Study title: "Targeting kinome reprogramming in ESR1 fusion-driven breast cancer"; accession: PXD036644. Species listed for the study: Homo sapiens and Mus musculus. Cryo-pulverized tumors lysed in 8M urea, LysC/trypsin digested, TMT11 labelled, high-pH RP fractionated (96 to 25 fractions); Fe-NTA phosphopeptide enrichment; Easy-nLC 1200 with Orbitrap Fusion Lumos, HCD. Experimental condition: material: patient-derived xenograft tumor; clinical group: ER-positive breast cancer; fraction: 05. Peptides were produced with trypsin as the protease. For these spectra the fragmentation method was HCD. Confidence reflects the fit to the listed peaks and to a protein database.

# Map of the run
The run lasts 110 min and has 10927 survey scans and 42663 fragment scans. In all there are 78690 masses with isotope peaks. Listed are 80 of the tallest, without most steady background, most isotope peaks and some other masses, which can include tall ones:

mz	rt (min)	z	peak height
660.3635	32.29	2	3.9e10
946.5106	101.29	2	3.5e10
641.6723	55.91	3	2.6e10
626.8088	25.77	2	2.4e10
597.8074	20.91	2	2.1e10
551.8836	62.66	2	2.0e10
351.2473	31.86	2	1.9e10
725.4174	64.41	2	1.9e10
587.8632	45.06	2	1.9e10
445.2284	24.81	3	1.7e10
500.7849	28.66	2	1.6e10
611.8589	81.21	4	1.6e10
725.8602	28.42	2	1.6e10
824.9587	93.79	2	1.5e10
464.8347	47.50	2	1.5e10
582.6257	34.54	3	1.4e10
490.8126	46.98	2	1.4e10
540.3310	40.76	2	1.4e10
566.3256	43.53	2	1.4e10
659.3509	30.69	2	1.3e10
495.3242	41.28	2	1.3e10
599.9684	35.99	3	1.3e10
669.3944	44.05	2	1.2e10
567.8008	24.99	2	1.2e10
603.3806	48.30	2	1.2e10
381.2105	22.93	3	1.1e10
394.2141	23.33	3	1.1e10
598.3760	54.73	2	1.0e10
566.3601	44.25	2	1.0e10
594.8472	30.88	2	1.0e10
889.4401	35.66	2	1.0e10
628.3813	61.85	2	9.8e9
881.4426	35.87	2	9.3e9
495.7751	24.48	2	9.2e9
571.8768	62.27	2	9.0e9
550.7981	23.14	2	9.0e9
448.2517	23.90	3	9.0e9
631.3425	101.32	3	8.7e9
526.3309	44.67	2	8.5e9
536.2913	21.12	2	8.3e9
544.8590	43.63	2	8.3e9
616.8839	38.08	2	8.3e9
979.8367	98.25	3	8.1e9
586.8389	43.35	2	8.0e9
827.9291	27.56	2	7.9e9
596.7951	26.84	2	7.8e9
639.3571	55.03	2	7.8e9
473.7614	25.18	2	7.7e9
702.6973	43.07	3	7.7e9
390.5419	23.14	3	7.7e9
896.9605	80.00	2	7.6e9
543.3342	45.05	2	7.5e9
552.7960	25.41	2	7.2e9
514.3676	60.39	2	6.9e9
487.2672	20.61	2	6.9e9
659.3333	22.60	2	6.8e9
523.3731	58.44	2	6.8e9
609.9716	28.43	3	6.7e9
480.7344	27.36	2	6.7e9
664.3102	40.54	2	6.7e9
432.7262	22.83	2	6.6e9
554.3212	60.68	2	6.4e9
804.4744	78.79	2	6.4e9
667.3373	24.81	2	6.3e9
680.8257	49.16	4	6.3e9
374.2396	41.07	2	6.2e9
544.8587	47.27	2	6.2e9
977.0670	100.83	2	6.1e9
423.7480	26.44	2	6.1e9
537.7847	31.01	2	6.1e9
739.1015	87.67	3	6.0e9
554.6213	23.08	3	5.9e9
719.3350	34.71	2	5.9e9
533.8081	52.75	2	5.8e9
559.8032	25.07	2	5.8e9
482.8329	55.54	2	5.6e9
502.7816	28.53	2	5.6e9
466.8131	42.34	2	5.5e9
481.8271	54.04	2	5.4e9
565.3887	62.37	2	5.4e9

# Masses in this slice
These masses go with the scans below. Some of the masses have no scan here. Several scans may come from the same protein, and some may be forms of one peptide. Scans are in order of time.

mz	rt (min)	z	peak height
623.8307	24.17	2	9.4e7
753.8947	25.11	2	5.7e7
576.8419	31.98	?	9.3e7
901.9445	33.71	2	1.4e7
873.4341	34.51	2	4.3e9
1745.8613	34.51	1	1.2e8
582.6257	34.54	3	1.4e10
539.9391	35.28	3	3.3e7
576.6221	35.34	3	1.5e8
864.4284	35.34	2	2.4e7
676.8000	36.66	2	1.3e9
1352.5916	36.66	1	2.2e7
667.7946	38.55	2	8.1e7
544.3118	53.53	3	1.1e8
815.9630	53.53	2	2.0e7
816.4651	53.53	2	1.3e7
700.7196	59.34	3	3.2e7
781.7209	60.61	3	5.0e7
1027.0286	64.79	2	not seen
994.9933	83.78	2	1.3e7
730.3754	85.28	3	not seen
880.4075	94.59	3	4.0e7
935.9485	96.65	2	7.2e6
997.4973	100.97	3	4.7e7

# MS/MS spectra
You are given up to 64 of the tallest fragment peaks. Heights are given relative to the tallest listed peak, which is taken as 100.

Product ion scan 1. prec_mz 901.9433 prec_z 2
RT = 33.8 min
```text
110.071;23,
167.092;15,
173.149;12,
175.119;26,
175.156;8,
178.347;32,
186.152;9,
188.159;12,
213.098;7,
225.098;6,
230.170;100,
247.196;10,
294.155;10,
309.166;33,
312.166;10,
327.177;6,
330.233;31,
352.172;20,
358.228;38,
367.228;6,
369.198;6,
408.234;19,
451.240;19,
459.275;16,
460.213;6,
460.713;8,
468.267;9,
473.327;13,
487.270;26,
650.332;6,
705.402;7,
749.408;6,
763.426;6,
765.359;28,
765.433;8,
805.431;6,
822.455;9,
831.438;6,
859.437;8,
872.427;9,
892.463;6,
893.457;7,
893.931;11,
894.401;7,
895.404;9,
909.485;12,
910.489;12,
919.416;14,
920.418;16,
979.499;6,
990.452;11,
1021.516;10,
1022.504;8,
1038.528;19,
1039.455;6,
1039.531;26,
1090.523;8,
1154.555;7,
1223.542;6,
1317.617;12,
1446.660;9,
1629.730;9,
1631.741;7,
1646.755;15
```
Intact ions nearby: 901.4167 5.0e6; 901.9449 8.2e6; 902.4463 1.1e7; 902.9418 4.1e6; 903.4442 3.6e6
Peptide call: (+229.16)-QEYDESGPSIVH(+57.02)R
Probability correct: 90%
Matched peaks:
110.071	imm. H
175.119	y(1)
230.170	cleaved tag
330.233	a(1)
352.172	y(2)-NH3
358.228	b(1)
369.198	y(2)
451.240	y(3)-NH3
459.275	a(2)
468.267	y(3)
487.270	b(2)
650.332	b(3)
765.359	b(4)
765.433	y(6)
805.431	y(7)-NH3
822.455	y(7)
892.463	y(8)-NH3
894.401	b(5)
909.485	y(8)
910.489	y(8) isotope
1038.528	y(9)
1317.617	b(10)-H2O

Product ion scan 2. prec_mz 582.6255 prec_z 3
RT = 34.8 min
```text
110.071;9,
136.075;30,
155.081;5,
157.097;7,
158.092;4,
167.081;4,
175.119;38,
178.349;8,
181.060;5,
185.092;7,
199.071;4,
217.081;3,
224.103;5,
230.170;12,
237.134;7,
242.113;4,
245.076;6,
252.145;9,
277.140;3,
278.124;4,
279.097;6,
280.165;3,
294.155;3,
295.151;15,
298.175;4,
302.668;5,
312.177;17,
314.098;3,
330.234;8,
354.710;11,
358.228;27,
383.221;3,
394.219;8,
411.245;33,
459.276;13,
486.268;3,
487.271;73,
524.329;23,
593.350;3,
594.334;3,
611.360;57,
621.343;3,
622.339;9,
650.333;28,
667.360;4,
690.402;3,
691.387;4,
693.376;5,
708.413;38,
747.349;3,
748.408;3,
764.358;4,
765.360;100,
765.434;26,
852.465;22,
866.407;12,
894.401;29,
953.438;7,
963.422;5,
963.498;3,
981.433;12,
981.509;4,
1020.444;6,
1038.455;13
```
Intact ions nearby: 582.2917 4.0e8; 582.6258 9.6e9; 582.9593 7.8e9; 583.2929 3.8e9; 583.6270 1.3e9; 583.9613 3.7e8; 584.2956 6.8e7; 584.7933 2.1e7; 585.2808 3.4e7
Against scan 1, the neutral mass is about 57.02 Da lighter. The peaks in common include that scan's b(1), b(2), b(3), b(4), b(5) and y(1). Moved by the same mass: scan 1's y(2) to 312.177, y(3) to 411.245, y(6) to 708.413, y(7) to 765.434, y(8) to 852.465.
Peptide call: (+229.16)-QEYDESGPSIVHR
Probability correct: 99%
Matched peaks:
110.071	imm. H
136.075	imm. Y
155.081	int. GP
157.097	int. PS-CO
158.092	y(1)-NH3
167.081	int. PS-H2O
175.119	y(1)
185.092	int. PS
199.071	int. ES-H2O
217.081	int. ES
224.103	int. SGP-H2O
230.170	cleaved tag
237.134	int. VH
242.113	int. SGP
245.076	int. DE
279.097	int. YD
280.165	int. PSI-H2O
295.151	y(2)-NH3
298.175	int. PSI
312.177	y(2)
330.234	a(1)
354.710	y(6) 2+
358.228	b(1)
383.221	y(7) 2+
394.219	y(3)-NH3
411.245	y(3)
459.276	a(2)
487.271	b(2)
524.329	y(4)
593.350	y(5)-H2O
594.334	y(5)-NH3
611.360	y(5)
622.339	a(3)
650.333	b(3)
690.402	y(6)-H2O
691.387	y(6)-NH3
708.413	y(6)
747.349	b(4)-H2O
748.408	y(7)-NH3
765.360	b(4)
765.434	y(7)
852.465	y(8)
866.407	a(5)
894.401	b(5)
953.438	a(6)
963.422	b(6)-H2O
963.498	y(9)-H2O
981.433	b(6)
981.509	y(9)
1020.444	b(7)-H2O
1038.455	b(7)

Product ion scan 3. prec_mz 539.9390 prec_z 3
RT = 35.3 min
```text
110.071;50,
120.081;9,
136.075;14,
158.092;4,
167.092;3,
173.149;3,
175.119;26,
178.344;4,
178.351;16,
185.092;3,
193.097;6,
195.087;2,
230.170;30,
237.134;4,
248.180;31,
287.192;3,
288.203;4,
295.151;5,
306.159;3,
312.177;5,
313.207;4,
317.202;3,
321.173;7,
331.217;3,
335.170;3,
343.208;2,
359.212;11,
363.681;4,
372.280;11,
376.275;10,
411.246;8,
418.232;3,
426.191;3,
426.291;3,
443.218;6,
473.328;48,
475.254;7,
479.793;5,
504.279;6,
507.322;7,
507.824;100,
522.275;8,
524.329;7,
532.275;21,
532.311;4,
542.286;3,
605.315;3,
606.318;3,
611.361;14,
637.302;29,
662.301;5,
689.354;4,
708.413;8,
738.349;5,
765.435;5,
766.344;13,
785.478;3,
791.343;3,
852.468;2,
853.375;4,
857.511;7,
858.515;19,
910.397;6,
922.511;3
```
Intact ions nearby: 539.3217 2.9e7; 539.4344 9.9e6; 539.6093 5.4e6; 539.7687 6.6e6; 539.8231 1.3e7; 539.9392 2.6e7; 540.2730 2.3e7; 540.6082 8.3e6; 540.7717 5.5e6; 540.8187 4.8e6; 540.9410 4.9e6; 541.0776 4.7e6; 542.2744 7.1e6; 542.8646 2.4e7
Compared with scan 2, this peptide measures about 128.06 Da lighter. Shared peaks include scan 2's y(1), y(2), y(3), y(4), y(5), y(6), y(7) and y(8). Shifted by that mass: that scan's b(2) to 359.212 (b(1) here), b(3) to 522.275 (b(2) here), b(4) to 637.302 (b(3) here), b(5) to 766.344 (b(4) here), b(6) to 853.375 (b(5) here).
Peptide call: (+229.16)-EYDESGPSIVHR
Probability correct: 99%
Matched peaks:
110.071	imm. H
136.075	imm. Y
158.092	y(1)-NH3
175.119	y(1)
230.170	cleaved tag
295.151	y(2)-NH3
312.177	y(2)
331.217	a(1)
359.212	b(1)
411.246	y(3)
522.275	b(2)
524.329	y(4)
611.361	y(5)
637.302	b(3)
708.413	y(6)
738.349	a(4)
765.435	y(7)
766.344	b(4)
852.468	y(8)
853.375	b(5)
910.397	b(6)

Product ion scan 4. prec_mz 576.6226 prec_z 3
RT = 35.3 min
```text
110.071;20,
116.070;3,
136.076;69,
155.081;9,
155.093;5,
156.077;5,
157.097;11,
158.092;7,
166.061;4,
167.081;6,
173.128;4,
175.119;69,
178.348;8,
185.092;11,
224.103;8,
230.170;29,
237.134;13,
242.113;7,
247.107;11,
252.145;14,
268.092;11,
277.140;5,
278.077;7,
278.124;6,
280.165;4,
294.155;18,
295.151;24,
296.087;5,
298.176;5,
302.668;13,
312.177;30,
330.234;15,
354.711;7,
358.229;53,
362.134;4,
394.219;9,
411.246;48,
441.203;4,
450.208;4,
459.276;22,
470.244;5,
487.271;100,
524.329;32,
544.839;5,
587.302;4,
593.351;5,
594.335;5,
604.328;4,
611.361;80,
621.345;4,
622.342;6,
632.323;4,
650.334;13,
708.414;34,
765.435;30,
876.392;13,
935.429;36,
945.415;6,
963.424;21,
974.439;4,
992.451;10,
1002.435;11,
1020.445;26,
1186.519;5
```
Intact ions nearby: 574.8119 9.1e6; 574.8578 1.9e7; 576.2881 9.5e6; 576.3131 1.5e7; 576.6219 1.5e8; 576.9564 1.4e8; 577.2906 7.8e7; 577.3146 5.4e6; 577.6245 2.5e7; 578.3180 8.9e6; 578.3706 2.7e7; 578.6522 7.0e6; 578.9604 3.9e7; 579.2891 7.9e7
Against scan 2, this peptide measures about 18.01 Da lighter. The peaks in common include that scan's y(1), y(2), y(3), y(4), y(5), y(6), y(6) 2+ and y(7). Shifted by that mass: scan 2's b(5) to 876.392, b(6) to 963.424, b(7) to 1020.445.
Peptide call: (+229.16)-QEYD(-18.01)ESGPSIVHR
Probability correct: 85%
Also possible: (+229.16)-QEYDE(-18.01)SGPSIVHR (prob. 5%)
The fragments leave the site open.
Matched peaks for the leading candidate:
110.071	imm. H
136.076	imm. Y
155.081	int. GP
157.097	int. PS-CO
158.092	y(1)-NH3
167.081	int. PS-H2O
175.119	y(1)
185.092	int. PS
224.103	int. SGP-H2O
230.170	cleaved tag
237.134	int. VH
242.113	int. SGP
280.165	int. PSI-H2O
295.151	y(2)-NH3
298.176	int. PSI
312.177	y(2)
330.234	a(1)
354.711	y(6) 2+
358.229	b(1)
394.219	y(3)-NH3
411.246	y(3)
459.276	a(2)
470.244	b(2)-NH3
487.271	b(2)
524.329	y(4)
593.351	y(5)-H2O
594.335	y(5)-NH3
611.361	y(5)
622.342	a(3)
632.323	b(3)-H2O
650.334	b(3)
708.414	y(6)
765.435	y(7)
876.392	b(5)
935.429	a(6)
945.415	b(6)-H2O
963.424	b(6)
992.451	a(7)
1002.435	b(7)-H2O
1020.445	b(7)
1186.519	b(9)-H2O

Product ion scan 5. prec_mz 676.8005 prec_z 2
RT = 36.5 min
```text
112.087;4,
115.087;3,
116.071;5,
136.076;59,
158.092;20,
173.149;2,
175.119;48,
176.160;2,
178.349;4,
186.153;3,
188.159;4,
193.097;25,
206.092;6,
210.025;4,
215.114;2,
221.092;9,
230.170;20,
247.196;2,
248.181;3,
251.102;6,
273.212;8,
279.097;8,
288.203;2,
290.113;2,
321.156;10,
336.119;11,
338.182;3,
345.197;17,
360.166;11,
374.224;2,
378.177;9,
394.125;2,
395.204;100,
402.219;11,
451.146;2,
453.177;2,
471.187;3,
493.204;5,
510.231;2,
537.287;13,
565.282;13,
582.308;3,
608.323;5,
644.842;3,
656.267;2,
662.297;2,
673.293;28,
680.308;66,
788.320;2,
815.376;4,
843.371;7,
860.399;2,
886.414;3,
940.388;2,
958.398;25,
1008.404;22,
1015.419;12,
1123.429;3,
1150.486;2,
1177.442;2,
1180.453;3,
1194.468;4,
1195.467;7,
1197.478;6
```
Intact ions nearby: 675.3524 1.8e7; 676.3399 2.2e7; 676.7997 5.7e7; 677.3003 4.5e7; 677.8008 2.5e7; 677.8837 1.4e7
Peptide call: (+229.16)-DGYDYDGYR
Probability correct: 99%
Matched peaks:
112.087	imm. R-NH3
136.076	imm. Y
158.092	y(1)-NH3
175.119	y(1)
193.097	int. GY-CO
221.092	int. GY
230.170	cleaved tag
251.102	int. YD-CO
279.097	int. YD
321.156	y(2)-NH3
336.119	int. GYD
338.182	y(2)
345.197	b(1)
374.224	a(2)
378.177	y(3)-NH3
394.125	int. DYD
395.204	y(3)
402.219	b(2)
451.146	int. DYDG
493.204	y(4)-NH3
510.231	y(4)
537.287	a(3)
565.282	b(3)
656.267	y(5)-NH3
662.297	b(4)-H2O
673.293	y(5)
680.308	b(4)
788.320	y(6)
815.376	a(5)
843.371	b(5)
940.388	b(6)-H2O
958.398	b(6)
1008.404	y(8)
1015.419	b(7)

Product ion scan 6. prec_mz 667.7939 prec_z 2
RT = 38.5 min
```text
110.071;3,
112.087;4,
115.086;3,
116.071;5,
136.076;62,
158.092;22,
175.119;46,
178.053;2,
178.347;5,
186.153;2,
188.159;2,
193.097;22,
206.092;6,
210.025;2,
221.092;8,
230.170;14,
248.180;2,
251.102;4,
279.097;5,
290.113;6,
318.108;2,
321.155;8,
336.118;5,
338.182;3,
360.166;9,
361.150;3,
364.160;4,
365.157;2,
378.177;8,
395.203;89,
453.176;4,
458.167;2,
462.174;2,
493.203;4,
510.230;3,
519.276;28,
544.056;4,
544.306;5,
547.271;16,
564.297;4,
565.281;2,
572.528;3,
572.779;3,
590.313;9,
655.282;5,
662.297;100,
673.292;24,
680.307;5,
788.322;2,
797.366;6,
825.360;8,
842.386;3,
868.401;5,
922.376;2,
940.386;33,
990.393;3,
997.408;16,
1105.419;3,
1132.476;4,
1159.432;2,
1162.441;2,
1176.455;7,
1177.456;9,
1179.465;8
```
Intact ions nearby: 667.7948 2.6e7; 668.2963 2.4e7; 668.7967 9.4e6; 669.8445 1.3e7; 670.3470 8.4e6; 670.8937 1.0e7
Against scan 5, the neutral mass is about 18.01 Da lighter. The peaks in common include that scan's y(1), y(2), y(3), y(4), y(5) and y(6). Moved by the same mass: scan 5's b(3) to 547.271, b(4) to 662.297, b(5) to 825.360, b(6) to 940.386, b(7) to 997.408.
Peptide call: (+229.16)-D(-18.01)GYDYDGYR
Probability correct: 75%
Matched peaks:
112.087	imm. R-NH3
136.076	imm. Y
158.092	y(1)-NH3
175.119	y(1)
193.097	int. GY-CO
221.092	int. GY
230.170	cleaved tag
251.102	int. YD-CO
279.097	int. YD
321.155	y(2)-NH3
336.118	int. GYD
338.182	y(2)
378.177	y(3)-NH3
395.203	y(3)
493.203	y(4)-NH3
510.230	y(4)
519.276	a(3)
547.271	b(3)
655.282	y(5)-H2O
662.297	b(4)
673.292	y(5)
788.322	y(6)
797.366	a(5)
825.360	b(5)
922.376	b(6)-H2O
940.386	b(6)
990.393	y(8)-H2O
997.408	b(7)

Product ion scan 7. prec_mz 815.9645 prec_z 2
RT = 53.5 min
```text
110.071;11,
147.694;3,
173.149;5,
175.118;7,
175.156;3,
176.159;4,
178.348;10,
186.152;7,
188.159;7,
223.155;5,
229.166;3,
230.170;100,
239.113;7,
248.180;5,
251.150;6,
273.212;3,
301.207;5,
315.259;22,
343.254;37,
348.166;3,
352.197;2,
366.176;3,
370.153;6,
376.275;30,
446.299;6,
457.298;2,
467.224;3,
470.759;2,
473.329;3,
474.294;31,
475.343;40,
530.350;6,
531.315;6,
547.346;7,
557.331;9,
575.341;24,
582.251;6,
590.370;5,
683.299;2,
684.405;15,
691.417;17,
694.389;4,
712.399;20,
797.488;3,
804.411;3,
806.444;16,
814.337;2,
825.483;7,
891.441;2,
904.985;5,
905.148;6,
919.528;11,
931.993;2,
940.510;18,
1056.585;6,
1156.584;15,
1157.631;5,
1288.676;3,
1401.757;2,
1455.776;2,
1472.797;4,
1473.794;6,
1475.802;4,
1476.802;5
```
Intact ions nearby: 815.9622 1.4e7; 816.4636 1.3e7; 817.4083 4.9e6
Peptide call: (+229.16)-LMTHLDTDVK(+229.16)
Probability correct: 99%
Matched peaks:
110.071	imm. H
223.155	int. HL-CO
230.170	cleaved tag
239.113	int. TH
251.150	int. HL
315.259	a(1)
343.254	b(1)
352.197	int. THL
366.176	int. HLD
370.153	int. MTH
376.275	y(1)
446.299	a(2)
467.224	int. THLD
470.759	b(6) 2+
474.294	b(2)
475.343	y(2)
547.346	a(3)
557.331	b(3)-H2O
575.341	b(3)
590.370	y(3)
684.405	a(4)
691.417	y(4)
694.389	b(4)-H2O
712.399	b(4)
797.488	a(5)
806.444	y(5)
825.483	b(5)
919.528	y(6)
940.510	b(6)
1056.585	y(7)
1156.584	b(8)
1157.631	y(8)
1288.676	y(9)

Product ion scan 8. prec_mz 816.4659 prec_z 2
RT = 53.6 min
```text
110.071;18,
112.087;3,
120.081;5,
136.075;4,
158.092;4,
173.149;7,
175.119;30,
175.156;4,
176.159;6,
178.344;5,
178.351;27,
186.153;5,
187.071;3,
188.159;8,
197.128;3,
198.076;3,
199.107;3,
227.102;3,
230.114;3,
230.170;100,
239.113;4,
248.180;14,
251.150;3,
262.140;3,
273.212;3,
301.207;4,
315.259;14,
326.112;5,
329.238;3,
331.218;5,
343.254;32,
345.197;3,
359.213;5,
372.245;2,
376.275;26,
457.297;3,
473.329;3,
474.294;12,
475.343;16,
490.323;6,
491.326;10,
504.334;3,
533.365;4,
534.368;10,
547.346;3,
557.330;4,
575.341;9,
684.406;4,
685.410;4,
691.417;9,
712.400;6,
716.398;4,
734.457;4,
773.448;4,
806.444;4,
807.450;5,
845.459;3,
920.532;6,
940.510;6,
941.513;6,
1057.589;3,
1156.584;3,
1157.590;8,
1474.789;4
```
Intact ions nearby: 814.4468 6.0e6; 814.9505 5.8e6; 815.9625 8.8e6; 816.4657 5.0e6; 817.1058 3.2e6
Peptide call: (+229.16)-LMTHLDTDVK(+229.16) as its M+1 isotope
Probability correct: 99%
Matched peaks:
110.071	imm. H
230.170	cleaved tag
315.259	a(1)
343.254	b(1)
376.275	y(1)
474.294	b(2)
475.343	y(2)
547.346	a(3)
557.330	b(3)-H2O
575.341	b(3)
684.406	a(4)
685.410	a(4) isotope
691.417	y(4)
712.400	b(4)
806.444	y(5)
807.450	precursor-NH3 2+
940.510	b(6)
941.513	b(6) isotope
1156.584	b(8)
1157.590	b(8) isotope

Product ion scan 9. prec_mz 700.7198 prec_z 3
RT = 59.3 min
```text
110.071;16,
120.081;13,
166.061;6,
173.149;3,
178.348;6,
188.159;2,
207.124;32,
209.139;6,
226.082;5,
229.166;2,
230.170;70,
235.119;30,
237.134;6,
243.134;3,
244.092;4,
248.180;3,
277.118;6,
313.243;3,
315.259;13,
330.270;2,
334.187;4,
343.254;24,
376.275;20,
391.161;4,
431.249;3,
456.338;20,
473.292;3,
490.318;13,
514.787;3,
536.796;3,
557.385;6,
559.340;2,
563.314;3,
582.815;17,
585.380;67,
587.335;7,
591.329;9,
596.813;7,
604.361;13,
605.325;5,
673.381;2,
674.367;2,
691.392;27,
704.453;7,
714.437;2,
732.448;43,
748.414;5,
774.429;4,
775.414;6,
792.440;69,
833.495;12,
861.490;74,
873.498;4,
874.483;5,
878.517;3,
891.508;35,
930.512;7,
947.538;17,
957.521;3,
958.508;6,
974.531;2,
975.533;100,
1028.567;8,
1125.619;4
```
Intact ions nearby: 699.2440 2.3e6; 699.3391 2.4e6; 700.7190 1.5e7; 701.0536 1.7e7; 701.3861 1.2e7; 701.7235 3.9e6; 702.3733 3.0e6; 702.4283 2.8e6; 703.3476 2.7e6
Peptide call: (+229.16)-ILEFENPHVTSNNK(+229.16)
Probability correct: 99%
Matched peaks:
110.071	imm. H
120.081	imm. F
207.124	int. PH-CO
209.139	int. HV-CO
226.082	int. EN-H2O
230.170	cleaved tag
235.119	int. PH
237.134	int. HV
243.134	int. LE
244.092	int. EN
277.118	int. EF
315.259	a(1)
334.187	int. PHV
343.254	b(1)
376.275	y(1)
391.161	int. FEN
456.338	b(2)
473.292	y(2)-NH3
490.318	y(2)
514.787	y(7) 2+
557.385	a(3)
563.314	y(8) 2+
585.380	b(3)
587.335	y(3)-NH3
596.813	b(8)-NH3 2+
604.361	y(3)
605.325	b(8) 2+
673.381	y(4)-H2O
674.367	y(4)-NH3
691.392	y(4)
704.453	a(4)
714.437	b(4)-H2O
732.448	b(4)
774.429	y(5)-H2O
775.414	y(5)-NH3
792.440	y(5)
833.495	a(5)
861.490	b(5)
873.498	y(6)-H2O
874.483	y(6)-NH3
891.508	y(6)
947.538	a(6)
957.521	b(6)-H2O
958.508	b(6)-NH3
975.533	b(6)
1028.567	y(7)
1125.619	y(8)

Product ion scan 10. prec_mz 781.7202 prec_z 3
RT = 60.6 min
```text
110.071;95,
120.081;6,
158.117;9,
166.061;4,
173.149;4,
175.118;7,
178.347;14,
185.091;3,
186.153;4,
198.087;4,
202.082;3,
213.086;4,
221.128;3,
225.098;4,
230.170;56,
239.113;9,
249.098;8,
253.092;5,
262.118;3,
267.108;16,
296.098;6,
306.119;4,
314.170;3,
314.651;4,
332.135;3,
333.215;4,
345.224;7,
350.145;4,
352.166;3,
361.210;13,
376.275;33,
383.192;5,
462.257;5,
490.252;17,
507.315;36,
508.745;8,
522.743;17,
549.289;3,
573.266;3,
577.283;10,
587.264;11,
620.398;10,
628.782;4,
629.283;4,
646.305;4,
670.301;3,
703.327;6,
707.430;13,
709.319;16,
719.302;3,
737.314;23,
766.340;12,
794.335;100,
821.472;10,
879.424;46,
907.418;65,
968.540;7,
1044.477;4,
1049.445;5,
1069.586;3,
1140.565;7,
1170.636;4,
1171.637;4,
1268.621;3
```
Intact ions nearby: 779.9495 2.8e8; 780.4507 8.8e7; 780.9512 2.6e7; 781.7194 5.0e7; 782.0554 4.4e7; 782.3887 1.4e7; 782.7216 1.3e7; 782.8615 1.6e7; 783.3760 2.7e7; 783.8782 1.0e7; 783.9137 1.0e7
Peptide call: (+229.16)-MESC(+57.02)GIHETTFNSIMK(+229.16)
Probability correct: 99%
Matched peaks:
110.071	imm. H
120.081	imm. F
202.082	int. NS
230.170	cleaved tag
239.113	int. HE-CO
249.098	int. HE-H2O
262.118	int. FN
267.108	int. HE
333.215	a(1)
361.210	b(1)
376.275	y(1)
462.257	a(2)
490.252	b(2)
507.315	y(2)
522.743	b(7) 2+
549.289	a(3)
577.283	b(3)
587.264	b(8) 2+
620.398	y(3)
628.782	b(9)-H2O 2+
629.283	b(9)-H2O 2+ isotope
707.430	y(4)
709.319	a(4)
719.302	b(4)-H2O
737.314	b(4)
766.340	a(5)
794.335	b(5)
821.472	y(5)
879.424	a(6)
907.418	b(6)
968.540	y(6)
1044.477	b(7)
1069.586	y(7)
1170.636	y(8)
1171.637	y(8) isotope

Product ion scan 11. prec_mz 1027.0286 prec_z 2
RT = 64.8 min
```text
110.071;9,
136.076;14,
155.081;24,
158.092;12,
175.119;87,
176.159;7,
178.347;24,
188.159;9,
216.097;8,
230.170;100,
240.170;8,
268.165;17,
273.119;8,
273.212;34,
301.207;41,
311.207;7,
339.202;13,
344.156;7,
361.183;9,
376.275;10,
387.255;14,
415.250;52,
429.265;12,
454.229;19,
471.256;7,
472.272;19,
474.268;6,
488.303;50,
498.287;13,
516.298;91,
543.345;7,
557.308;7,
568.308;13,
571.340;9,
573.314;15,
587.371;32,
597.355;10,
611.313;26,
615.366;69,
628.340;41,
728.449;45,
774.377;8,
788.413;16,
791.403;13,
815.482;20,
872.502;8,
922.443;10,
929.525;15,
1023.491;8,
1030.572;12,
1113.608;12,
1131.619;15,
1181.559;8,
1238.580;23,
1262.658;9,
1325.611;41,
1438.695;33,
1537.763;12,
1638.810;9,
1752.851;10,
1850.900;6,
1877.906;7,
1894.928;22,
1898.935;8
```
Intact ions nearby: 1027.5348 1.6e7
Peptide call: (+229.16)-ANTVLSGGTTMYPGIADR
Probability correct: 50%
Also possible: (+229.16)-ANTVLSGGTTMYPGLADR (prob. 50%)
Leucine and isoleucine cannot be told apart here.
Matched peaks for the leading candidate:
136.076	imm. Y
155.081	int. PG
158.092	y(1)-NH3
175.119	y(1)
216.097	int. NT
230.170	cleaved tag
268.165	int. PGI
273.119	y(2)-NH3
273.212	a(1)
301.207	b(1)
339.202	int. PGIA
344.156	y(3)-NH3
361.183	y(3)
387.255	a(2)
415.250	b(2)
454.229	int. PGIAD
474.268	y(4)
488.303	a(3)
498.287	b(3)-H2O
516.298	b(3)
587.371	a(4)
597.355	b(4)-H2O
611.313	y(6)-NH3
615.366	b(4)
628.340	y(6)
728.449	b(5)
774.377	y(7)-NH3
791.403	y(7)
815.482	b(6)
872.502	b(7)
922.443	y(8)
929.525	b(8)
1023.491	y(9)
1030.572	b(9)
1113.608	b(10)-H2O
1131.619	b(10)
1181.559	y(11)
1238.580	y(12)
1262.658	b(11)
1325.611	y(13)
1438.695	y(14)
1537.763	y(15)
1638.810	y(16)
1752.851	y(17)

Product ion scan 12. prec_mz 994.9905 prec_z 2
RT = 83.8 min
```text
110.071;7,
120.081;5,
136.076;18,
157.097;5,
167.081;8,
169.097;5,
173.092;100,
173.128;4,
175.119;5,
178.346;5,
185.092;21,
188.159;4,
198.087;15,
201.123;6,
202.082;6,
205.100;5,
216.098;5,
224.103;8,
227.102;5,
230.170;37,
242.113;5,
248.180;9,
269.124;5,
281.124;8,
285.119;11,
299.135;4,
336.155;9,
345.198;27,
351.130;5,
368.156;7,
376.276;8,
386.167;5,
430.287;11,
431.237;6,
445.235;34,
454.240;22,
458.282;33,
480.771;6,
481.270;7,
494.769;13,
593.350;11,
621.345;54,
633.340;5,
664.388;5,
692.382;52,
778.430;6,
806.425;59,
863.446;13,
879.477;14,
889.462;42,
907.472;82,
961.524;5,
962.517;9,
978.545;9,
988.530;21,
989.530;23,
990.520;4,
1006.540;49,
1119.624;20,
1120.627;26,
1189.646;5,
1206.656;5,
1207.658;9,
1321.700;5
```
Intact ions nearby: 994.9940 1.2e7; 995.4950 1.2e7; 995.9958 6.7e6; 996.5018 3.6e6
Peptide call: (+229.16)-DLYANTVLSGGTTMYPG
Probability correct: 99%
Matched peaks:
136.076	imm. Y
173.092	y(2)
173.128	int. TV-CO
198.087	int. NT-H2O
201.123	int. TV
202.082	int. SGG
216.098	int. NT
230.170	cleaved tag
336.155	y(3)
345.198	b(1)
430.287	a(2)
458.282	b(2)
593.350	a(3)
621.345	b(3)
664.388	a(4)
692.382	b(4)
778.430	a(5)
806.425	b(5)
879.477	a(6)
889.462	b(6)-H2O
907.472	b(6)
978.545	a(7)
988.530	b(7)-H2O
989.530	b(7)-H2O isotope
1006.540	b(7)
1119.624	b(8)
1120.627	b(8) isotope
1206.656	b(9)

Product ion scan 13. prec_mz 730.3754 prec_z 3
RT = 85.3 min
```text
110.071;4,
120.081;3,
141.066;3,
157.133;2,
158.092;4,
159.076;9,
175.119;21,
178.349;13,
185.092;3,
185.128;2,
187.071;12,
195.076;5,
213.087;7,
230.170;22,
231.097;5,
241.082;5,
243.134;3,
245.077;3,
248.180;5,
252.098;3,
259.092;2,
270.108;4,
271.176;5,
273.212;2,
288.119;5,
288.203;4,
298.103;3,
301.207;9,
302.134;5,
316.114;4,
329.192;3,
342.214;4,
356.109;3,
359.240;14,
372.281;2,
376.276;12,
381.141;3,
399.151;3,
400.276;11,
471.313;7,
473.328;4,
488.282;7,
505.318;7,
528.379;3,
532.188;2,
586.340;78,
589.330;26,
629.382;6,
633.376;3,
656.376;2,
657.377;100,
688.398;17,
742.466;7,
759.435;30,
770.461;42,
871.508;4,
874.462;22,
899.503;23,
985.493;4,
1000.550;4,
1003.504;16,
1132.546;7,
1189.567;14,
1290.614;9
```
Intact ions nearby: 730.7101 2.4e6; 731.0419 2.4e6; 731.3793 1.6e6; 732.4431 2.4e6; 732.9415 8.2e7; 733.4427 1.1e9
Peptide call: (+229.16)-AVADALETGEEDAVTEALR
Probability correct: 99%
Matched peaks:
141.066	int. TG-H2O
157.133	int. AL-CO
158.092	y(1)-NH3
159.076	int. TG
175.119	y(1)
185.128	int. AL
187.071	int. AD
213.087	int. ET-H2O
230.170	cleaved tag
231.097	int. ET
241.082	int. EE-H2O
243.134	int. LE
245.077	int. ED
259.092	int. EE
270.108	int. ETG-H2O
271.176	y(2)-NH3
273.212	a(1)
288.119	int. ETG
288.203	y(2)
298.103	int. GEE-H2O
301.207	b(1)
302.134	int. TEA
316.114	int. GEE
342.214	y(3)-NH3
359.240	y(3)
372.281	a(2)
400.276	b(2)
471.313	b(3)
488.282	y(4)
586.340	b(4)
589.330	y(5)
629.382	a(5)
657.377	b(5)
688.398	y(6)
742.466	a(6)
759.435	y(7)
770.461	b(6)
871.508	a(7)
874.462	y(8)
899.503	b(7)
985.493	y(9)-H2O
1000.550	b(8)
1003.504	y(9)
1132.546	y(10)
1189.567	y(11)
1290.614	y(12)

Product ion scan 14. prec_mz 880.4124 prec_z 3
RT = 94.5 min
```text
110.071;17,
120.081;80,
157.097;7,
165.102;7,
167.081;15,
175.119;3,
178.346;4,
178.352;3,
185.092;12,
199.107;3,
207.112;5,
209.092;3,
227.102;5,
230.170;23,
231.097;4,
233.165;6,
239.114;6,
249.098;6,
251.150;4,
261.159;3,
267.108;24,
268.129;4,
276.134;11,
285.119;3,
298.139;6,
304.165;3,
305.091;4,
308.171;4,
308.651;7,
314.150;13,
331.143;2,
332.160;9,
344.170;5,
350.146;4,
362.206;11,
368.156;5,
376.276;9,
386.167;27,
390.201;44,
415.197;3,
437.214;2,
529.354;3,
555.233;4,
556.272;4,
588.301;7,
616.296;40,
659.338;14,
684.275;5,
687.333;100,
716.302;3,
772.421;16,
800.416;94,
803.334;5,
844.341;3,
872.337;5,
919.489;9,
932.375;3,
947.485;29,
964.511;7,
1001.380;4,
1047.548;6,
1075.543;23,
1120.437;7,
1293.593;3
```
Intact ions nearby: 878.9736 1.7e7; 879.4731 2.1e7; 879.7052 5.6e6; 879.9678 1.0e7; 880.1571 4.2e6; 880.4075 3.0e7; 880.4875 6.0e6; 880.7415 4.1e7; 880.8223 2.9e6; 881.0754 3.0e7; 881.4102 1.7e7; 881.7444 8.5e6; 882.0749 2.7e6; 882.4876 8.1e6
Peptide call: (+229.16)-C(+57.02)PEALFQPSFLGMESC(+57.02)GIHET
Probability correct: 99%
Matched peaks:
110.071	imm. H
120.081	imm. F
157.097	int. PS-CO
167.081	int. PS-H2O
185.092	int. PS
199.107	int. PE-CO
209.092	int. PE-H2O
227.102	int. PE
230.170	cleaved tag
231.097	y(2)-H2O
233.165	int. LF-CO
239.114	int. HE-CO
249.098	int. HE-H2O
251.150	int. IH
261.159	int. LF
267.108	int. HE
276.134	int. FQ
298.139	int. PEA
305.091	int. SC(+57.02)G
308.171	int. GIH
314.150	int. PSF-H2O
331.143	int. C(+57.02)GI
332.160	int. PSF
362.206	a(1)
368.156	y(3)-H2O
386.167	y(3)
390.201	b(1)
437.214	int. GIHE
556.272	y(5)
588.301	a(3)
616.296	b(3)
659.338	a(4)
687.333	b(4)
716.302	y(6)
772.421	a(5)
800.416	b(5)
803.334	y(7)
919.489	a(6)
932.375	y(8)
947.485	b(6)
1047.548	a(7)
1075.543	b(7)
1120.437	y(10)

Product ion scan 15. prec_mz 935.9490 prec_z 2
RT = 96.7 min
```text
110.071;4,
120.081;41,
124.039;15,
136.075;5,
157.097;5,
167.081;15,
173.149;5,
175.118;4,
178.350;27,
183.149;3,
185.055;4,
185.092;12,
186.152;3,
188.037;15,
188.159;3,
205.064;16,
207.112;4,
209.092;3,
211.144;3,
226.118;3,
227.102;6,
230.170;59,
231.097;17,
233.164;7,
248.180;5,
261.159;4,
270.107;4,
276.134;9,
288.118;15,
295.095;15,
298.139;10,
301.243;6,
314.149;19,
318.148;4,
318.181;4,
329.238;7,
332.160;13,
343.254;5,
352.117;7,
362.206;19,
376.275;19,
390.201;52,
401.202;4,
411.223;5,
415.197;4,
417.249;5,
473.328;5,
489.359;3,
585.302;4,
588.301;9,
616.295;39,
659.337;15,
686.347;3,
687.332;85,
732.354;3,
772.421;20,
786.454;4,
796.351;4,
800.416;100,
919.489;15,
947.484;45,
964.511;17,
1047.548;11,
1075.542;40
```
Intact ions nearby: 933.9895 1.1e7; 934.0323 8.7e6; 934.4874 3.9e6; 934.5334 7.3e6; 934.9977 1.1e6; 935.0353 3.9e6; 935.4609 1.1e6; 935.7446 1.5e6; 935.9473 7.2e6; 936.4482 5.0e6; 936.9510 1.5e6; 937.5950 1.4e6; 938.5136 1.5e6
Against scan 14, the neutral mass is about 768.33 Da lighter. Shared peaks include scan 14's b(1), b(3), b(4), b(5), b(6) and b(7).
Peptide call: (+229.16)-C(+57.02)PEALFQPSFLGM(+15.99)E
Probability correct: 99%
Matched peaks:
120.081	imm. F
157.097	int. PS-CO
167.081	int. PS-H2O
185.092	int. PS
205.064	int. GM(+15.99)
209.092	int. PE-H2O
226.118	int. QP
227.102	int. PE
230.170	cleaved tag
231.097	y(2)-CH4SO
233.164	int. LF-CO
261.159	int. LF
276.134	int. FQ
288.118	y(3)-CH4SO
295.095	y(2)
298.139	int. PEA
314.149	int. PSF-H2O
318.148	int. LGM(+15.99)
318.181	int. FLG
332.160	int. PSF
352.117	y(3)
362.206	a(1)
390.201	b(1)
401.202	y(4)-CH4SO
411.223	int. PEAL
588.301	a(3)
616.295	b(3)
659.337	a(4)
686.347	int. PEALFQ
687.332	b(4)
732.354	y(7)-CH4SO
772.421	a(5)
796.351	y(7)
800.416	b(5)
919.489	a(6)
947.484	b(6)
1047.548	a(7)
1075.542	b(7)

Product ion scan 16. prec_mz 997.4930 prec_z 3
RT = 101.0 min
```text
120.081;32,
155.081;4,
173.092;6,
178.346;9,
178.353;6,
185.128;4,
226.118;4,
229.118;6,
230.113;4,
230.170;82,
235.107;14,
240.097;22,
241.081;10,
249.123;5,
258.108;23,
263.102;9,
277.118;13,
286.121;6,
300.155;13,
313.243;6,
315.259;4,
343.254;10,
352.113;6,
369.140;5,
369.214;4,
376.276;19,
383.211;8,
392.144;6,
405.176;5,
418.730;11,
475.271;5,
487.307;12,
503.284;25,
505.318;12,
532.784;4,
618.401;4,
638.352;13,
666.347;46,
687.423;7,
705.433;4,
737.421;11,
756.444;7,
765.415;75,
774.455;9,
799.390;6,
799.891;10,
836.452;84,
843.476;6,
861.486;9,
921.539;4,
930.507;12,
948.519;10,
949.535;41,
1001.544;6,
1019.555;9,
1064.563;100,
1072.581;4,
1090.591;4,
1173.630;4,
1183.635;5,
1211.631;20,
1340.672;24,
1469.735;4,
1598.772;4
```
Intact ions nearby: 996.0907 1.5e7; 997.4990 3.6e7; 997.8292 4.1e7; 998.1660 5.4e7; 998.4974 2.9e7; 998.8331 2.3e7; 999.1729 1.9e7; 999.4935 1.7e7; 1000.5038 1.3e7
Peptide call: (+229.16)-LC(+57.02)YVALDFEQEMATAASSS(-18.01)SLEK(+229.16)
Probability correct: 70%
Also possible: (+229.16)-LC(+57.02)YVALDFEQEMATAASSSS(-18.01)LEK(+229.16) (prob. 20%)
The fragments leave the site open.
Matched peaks for the leading candidate:
120.081	imm. F
155.081	int. AT-H2O
173.092	int. AT
185.128	int. AL
229.118	int. LD
230.113	int. AAS
230.170	cleaved tag
235.107	int. DF-CO
240.097	int. EQ-H2O
249.123	int. FE-CO
258.108	int. EQ
263.102	int. DF
277.118	int. FE
300.155	int. ALD
315.259	a(1)
343.254	b(1)
376.276	y(1)
392.144	int. DFE
405.176	int. FEQ
487.307	y(2)-H2O
503.284	b(2)
505.318	y(2)
618.401	y(3)
638.352	a(3)
666.347	b(3)
687.423	y(4)-H2O
705.433	y(4)
737.421	a(4)
756.444	y(5)-H2O
765.415	b(4)
774.455	y(5)
836.452	b(5)
843.476	y(6)-H2O
861.486	y(6)
921.539	a(6)
930.507	y(7)-H2O
948.519	y(7)
949.535	b(6)
1001.544	y(8)-H2O
1019.555	y(8)
1064.563	b(7)
1072.581	y(9)-H2O
1090.591	y(9)
1173.630	y(10)-H2O
1183.635	a(8)
1211.631	b(8)
1340.672	b(9)

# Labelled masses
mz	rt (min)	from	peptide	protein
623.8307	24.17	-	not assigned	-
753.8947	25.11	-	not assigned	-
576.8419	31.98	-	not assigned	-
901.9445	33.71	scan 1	(+229.16)-QEYDESGPSIVH(+57.02)R	ACTG1 (or a close relative)
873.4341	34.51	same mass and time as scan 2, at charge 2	(+229.16)-QEYDESGPSIVHR	ACTG1 (or a close relative)
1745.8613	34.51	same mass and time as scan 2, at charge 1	(+229.16)-QEYDESGPSIVHR	ACTG1 (or a close relative)
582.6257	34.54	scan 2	(+229.16)-QEYDESGPSIVHR	ACTG1 (or a close relative)
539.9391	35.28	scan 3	(+229.16)-EYDESGPSIVHR	ACTG1 (or a close relative)
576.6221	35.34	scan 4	(+229.16)-QEYD(-18.01)ESGPSIVHR (site uncertain)	ACTG1 (or a close relative)
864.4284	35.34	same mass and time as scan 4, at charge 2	(+229.16)-QEYD(-18.01)ESGPSIVHR (site uncertain)	ACTG1 (or a close relative)
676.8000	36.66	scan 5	(+229.16)-DGYDYDGYR	SRSF1
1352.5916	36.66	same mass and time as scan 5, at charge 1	(+229.16)-DGYDYDGYR	SRSF1
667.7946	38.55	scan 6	(+229.16)-D(-18.01)GYDYDGYR (uncertain)	SRSF1, if the peptide is right
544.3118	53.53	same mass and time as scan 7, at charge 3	(+229.16)-LMTHLDTDVK(+229.16)	Ric8a
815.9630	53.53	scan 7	(+229.16)-LMTHLDTDVK(+229.16)	Ric8a
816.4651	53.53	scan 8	(+229.16)-LMTHLDTDVK(+229.16) as its M+1 isotope	Ric8a
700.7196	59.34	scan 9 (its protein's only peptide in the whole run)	(+229.16)-ILEFENPHVTSNNK(+229.16)	IFT22 (rests on one peptide)
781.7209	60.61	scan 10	(+229.16)-MESC(+57.02)GIHETTFNSIMK(+229.16)	ACTG1 (or a close relative)
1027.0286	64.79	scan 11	(+229.16)-ANTVLSGGTTMYPGIADR (I or L uncertain)	ACTG1 (or a close relative)
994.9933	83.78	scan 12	(+229.16)-DLYANTVLSGGTTMYPG	ACTG1 (or a close relative)
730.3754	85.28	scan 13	(+229.16)-AVADALETGEEDAVTEALR	Ric8a
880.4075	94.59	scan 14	(+229.16)-C(+57.02)PEALFQPSFLGMESC(+57.02)GIHET	ACTG1 (or a close relative)
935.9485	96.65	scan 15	(+229.16)-C(+57.02)PEALFQPSFLGM(+15.99)E	ACTG1 (or a close relative)
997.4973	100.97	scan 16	(+229.16)-LC(+57.02)YVALDFEQEMATAASSS(-18.01)SLEK(+229.16) (site uncertain)	ACTG1 (or a close relative)

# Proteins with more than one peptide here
- Scans 1, 2, 3, 4, 10, 11, 12, 14, 15 and 16: 8 peptides of Actin, cytoplasmic 2 (ACTG1, P63261). These scans cover residues 216-238, 257-284, 292-312 and 360-372 of its 375 residues. Each could also come from a close relative.
- Scans 7, 8 and 13: 2 peptides of Chaperone Ric-8A (Ric8a, Q3TIR3, Mus musculus). These scans cover residues 5-23 and 379-388 of its 530 residues.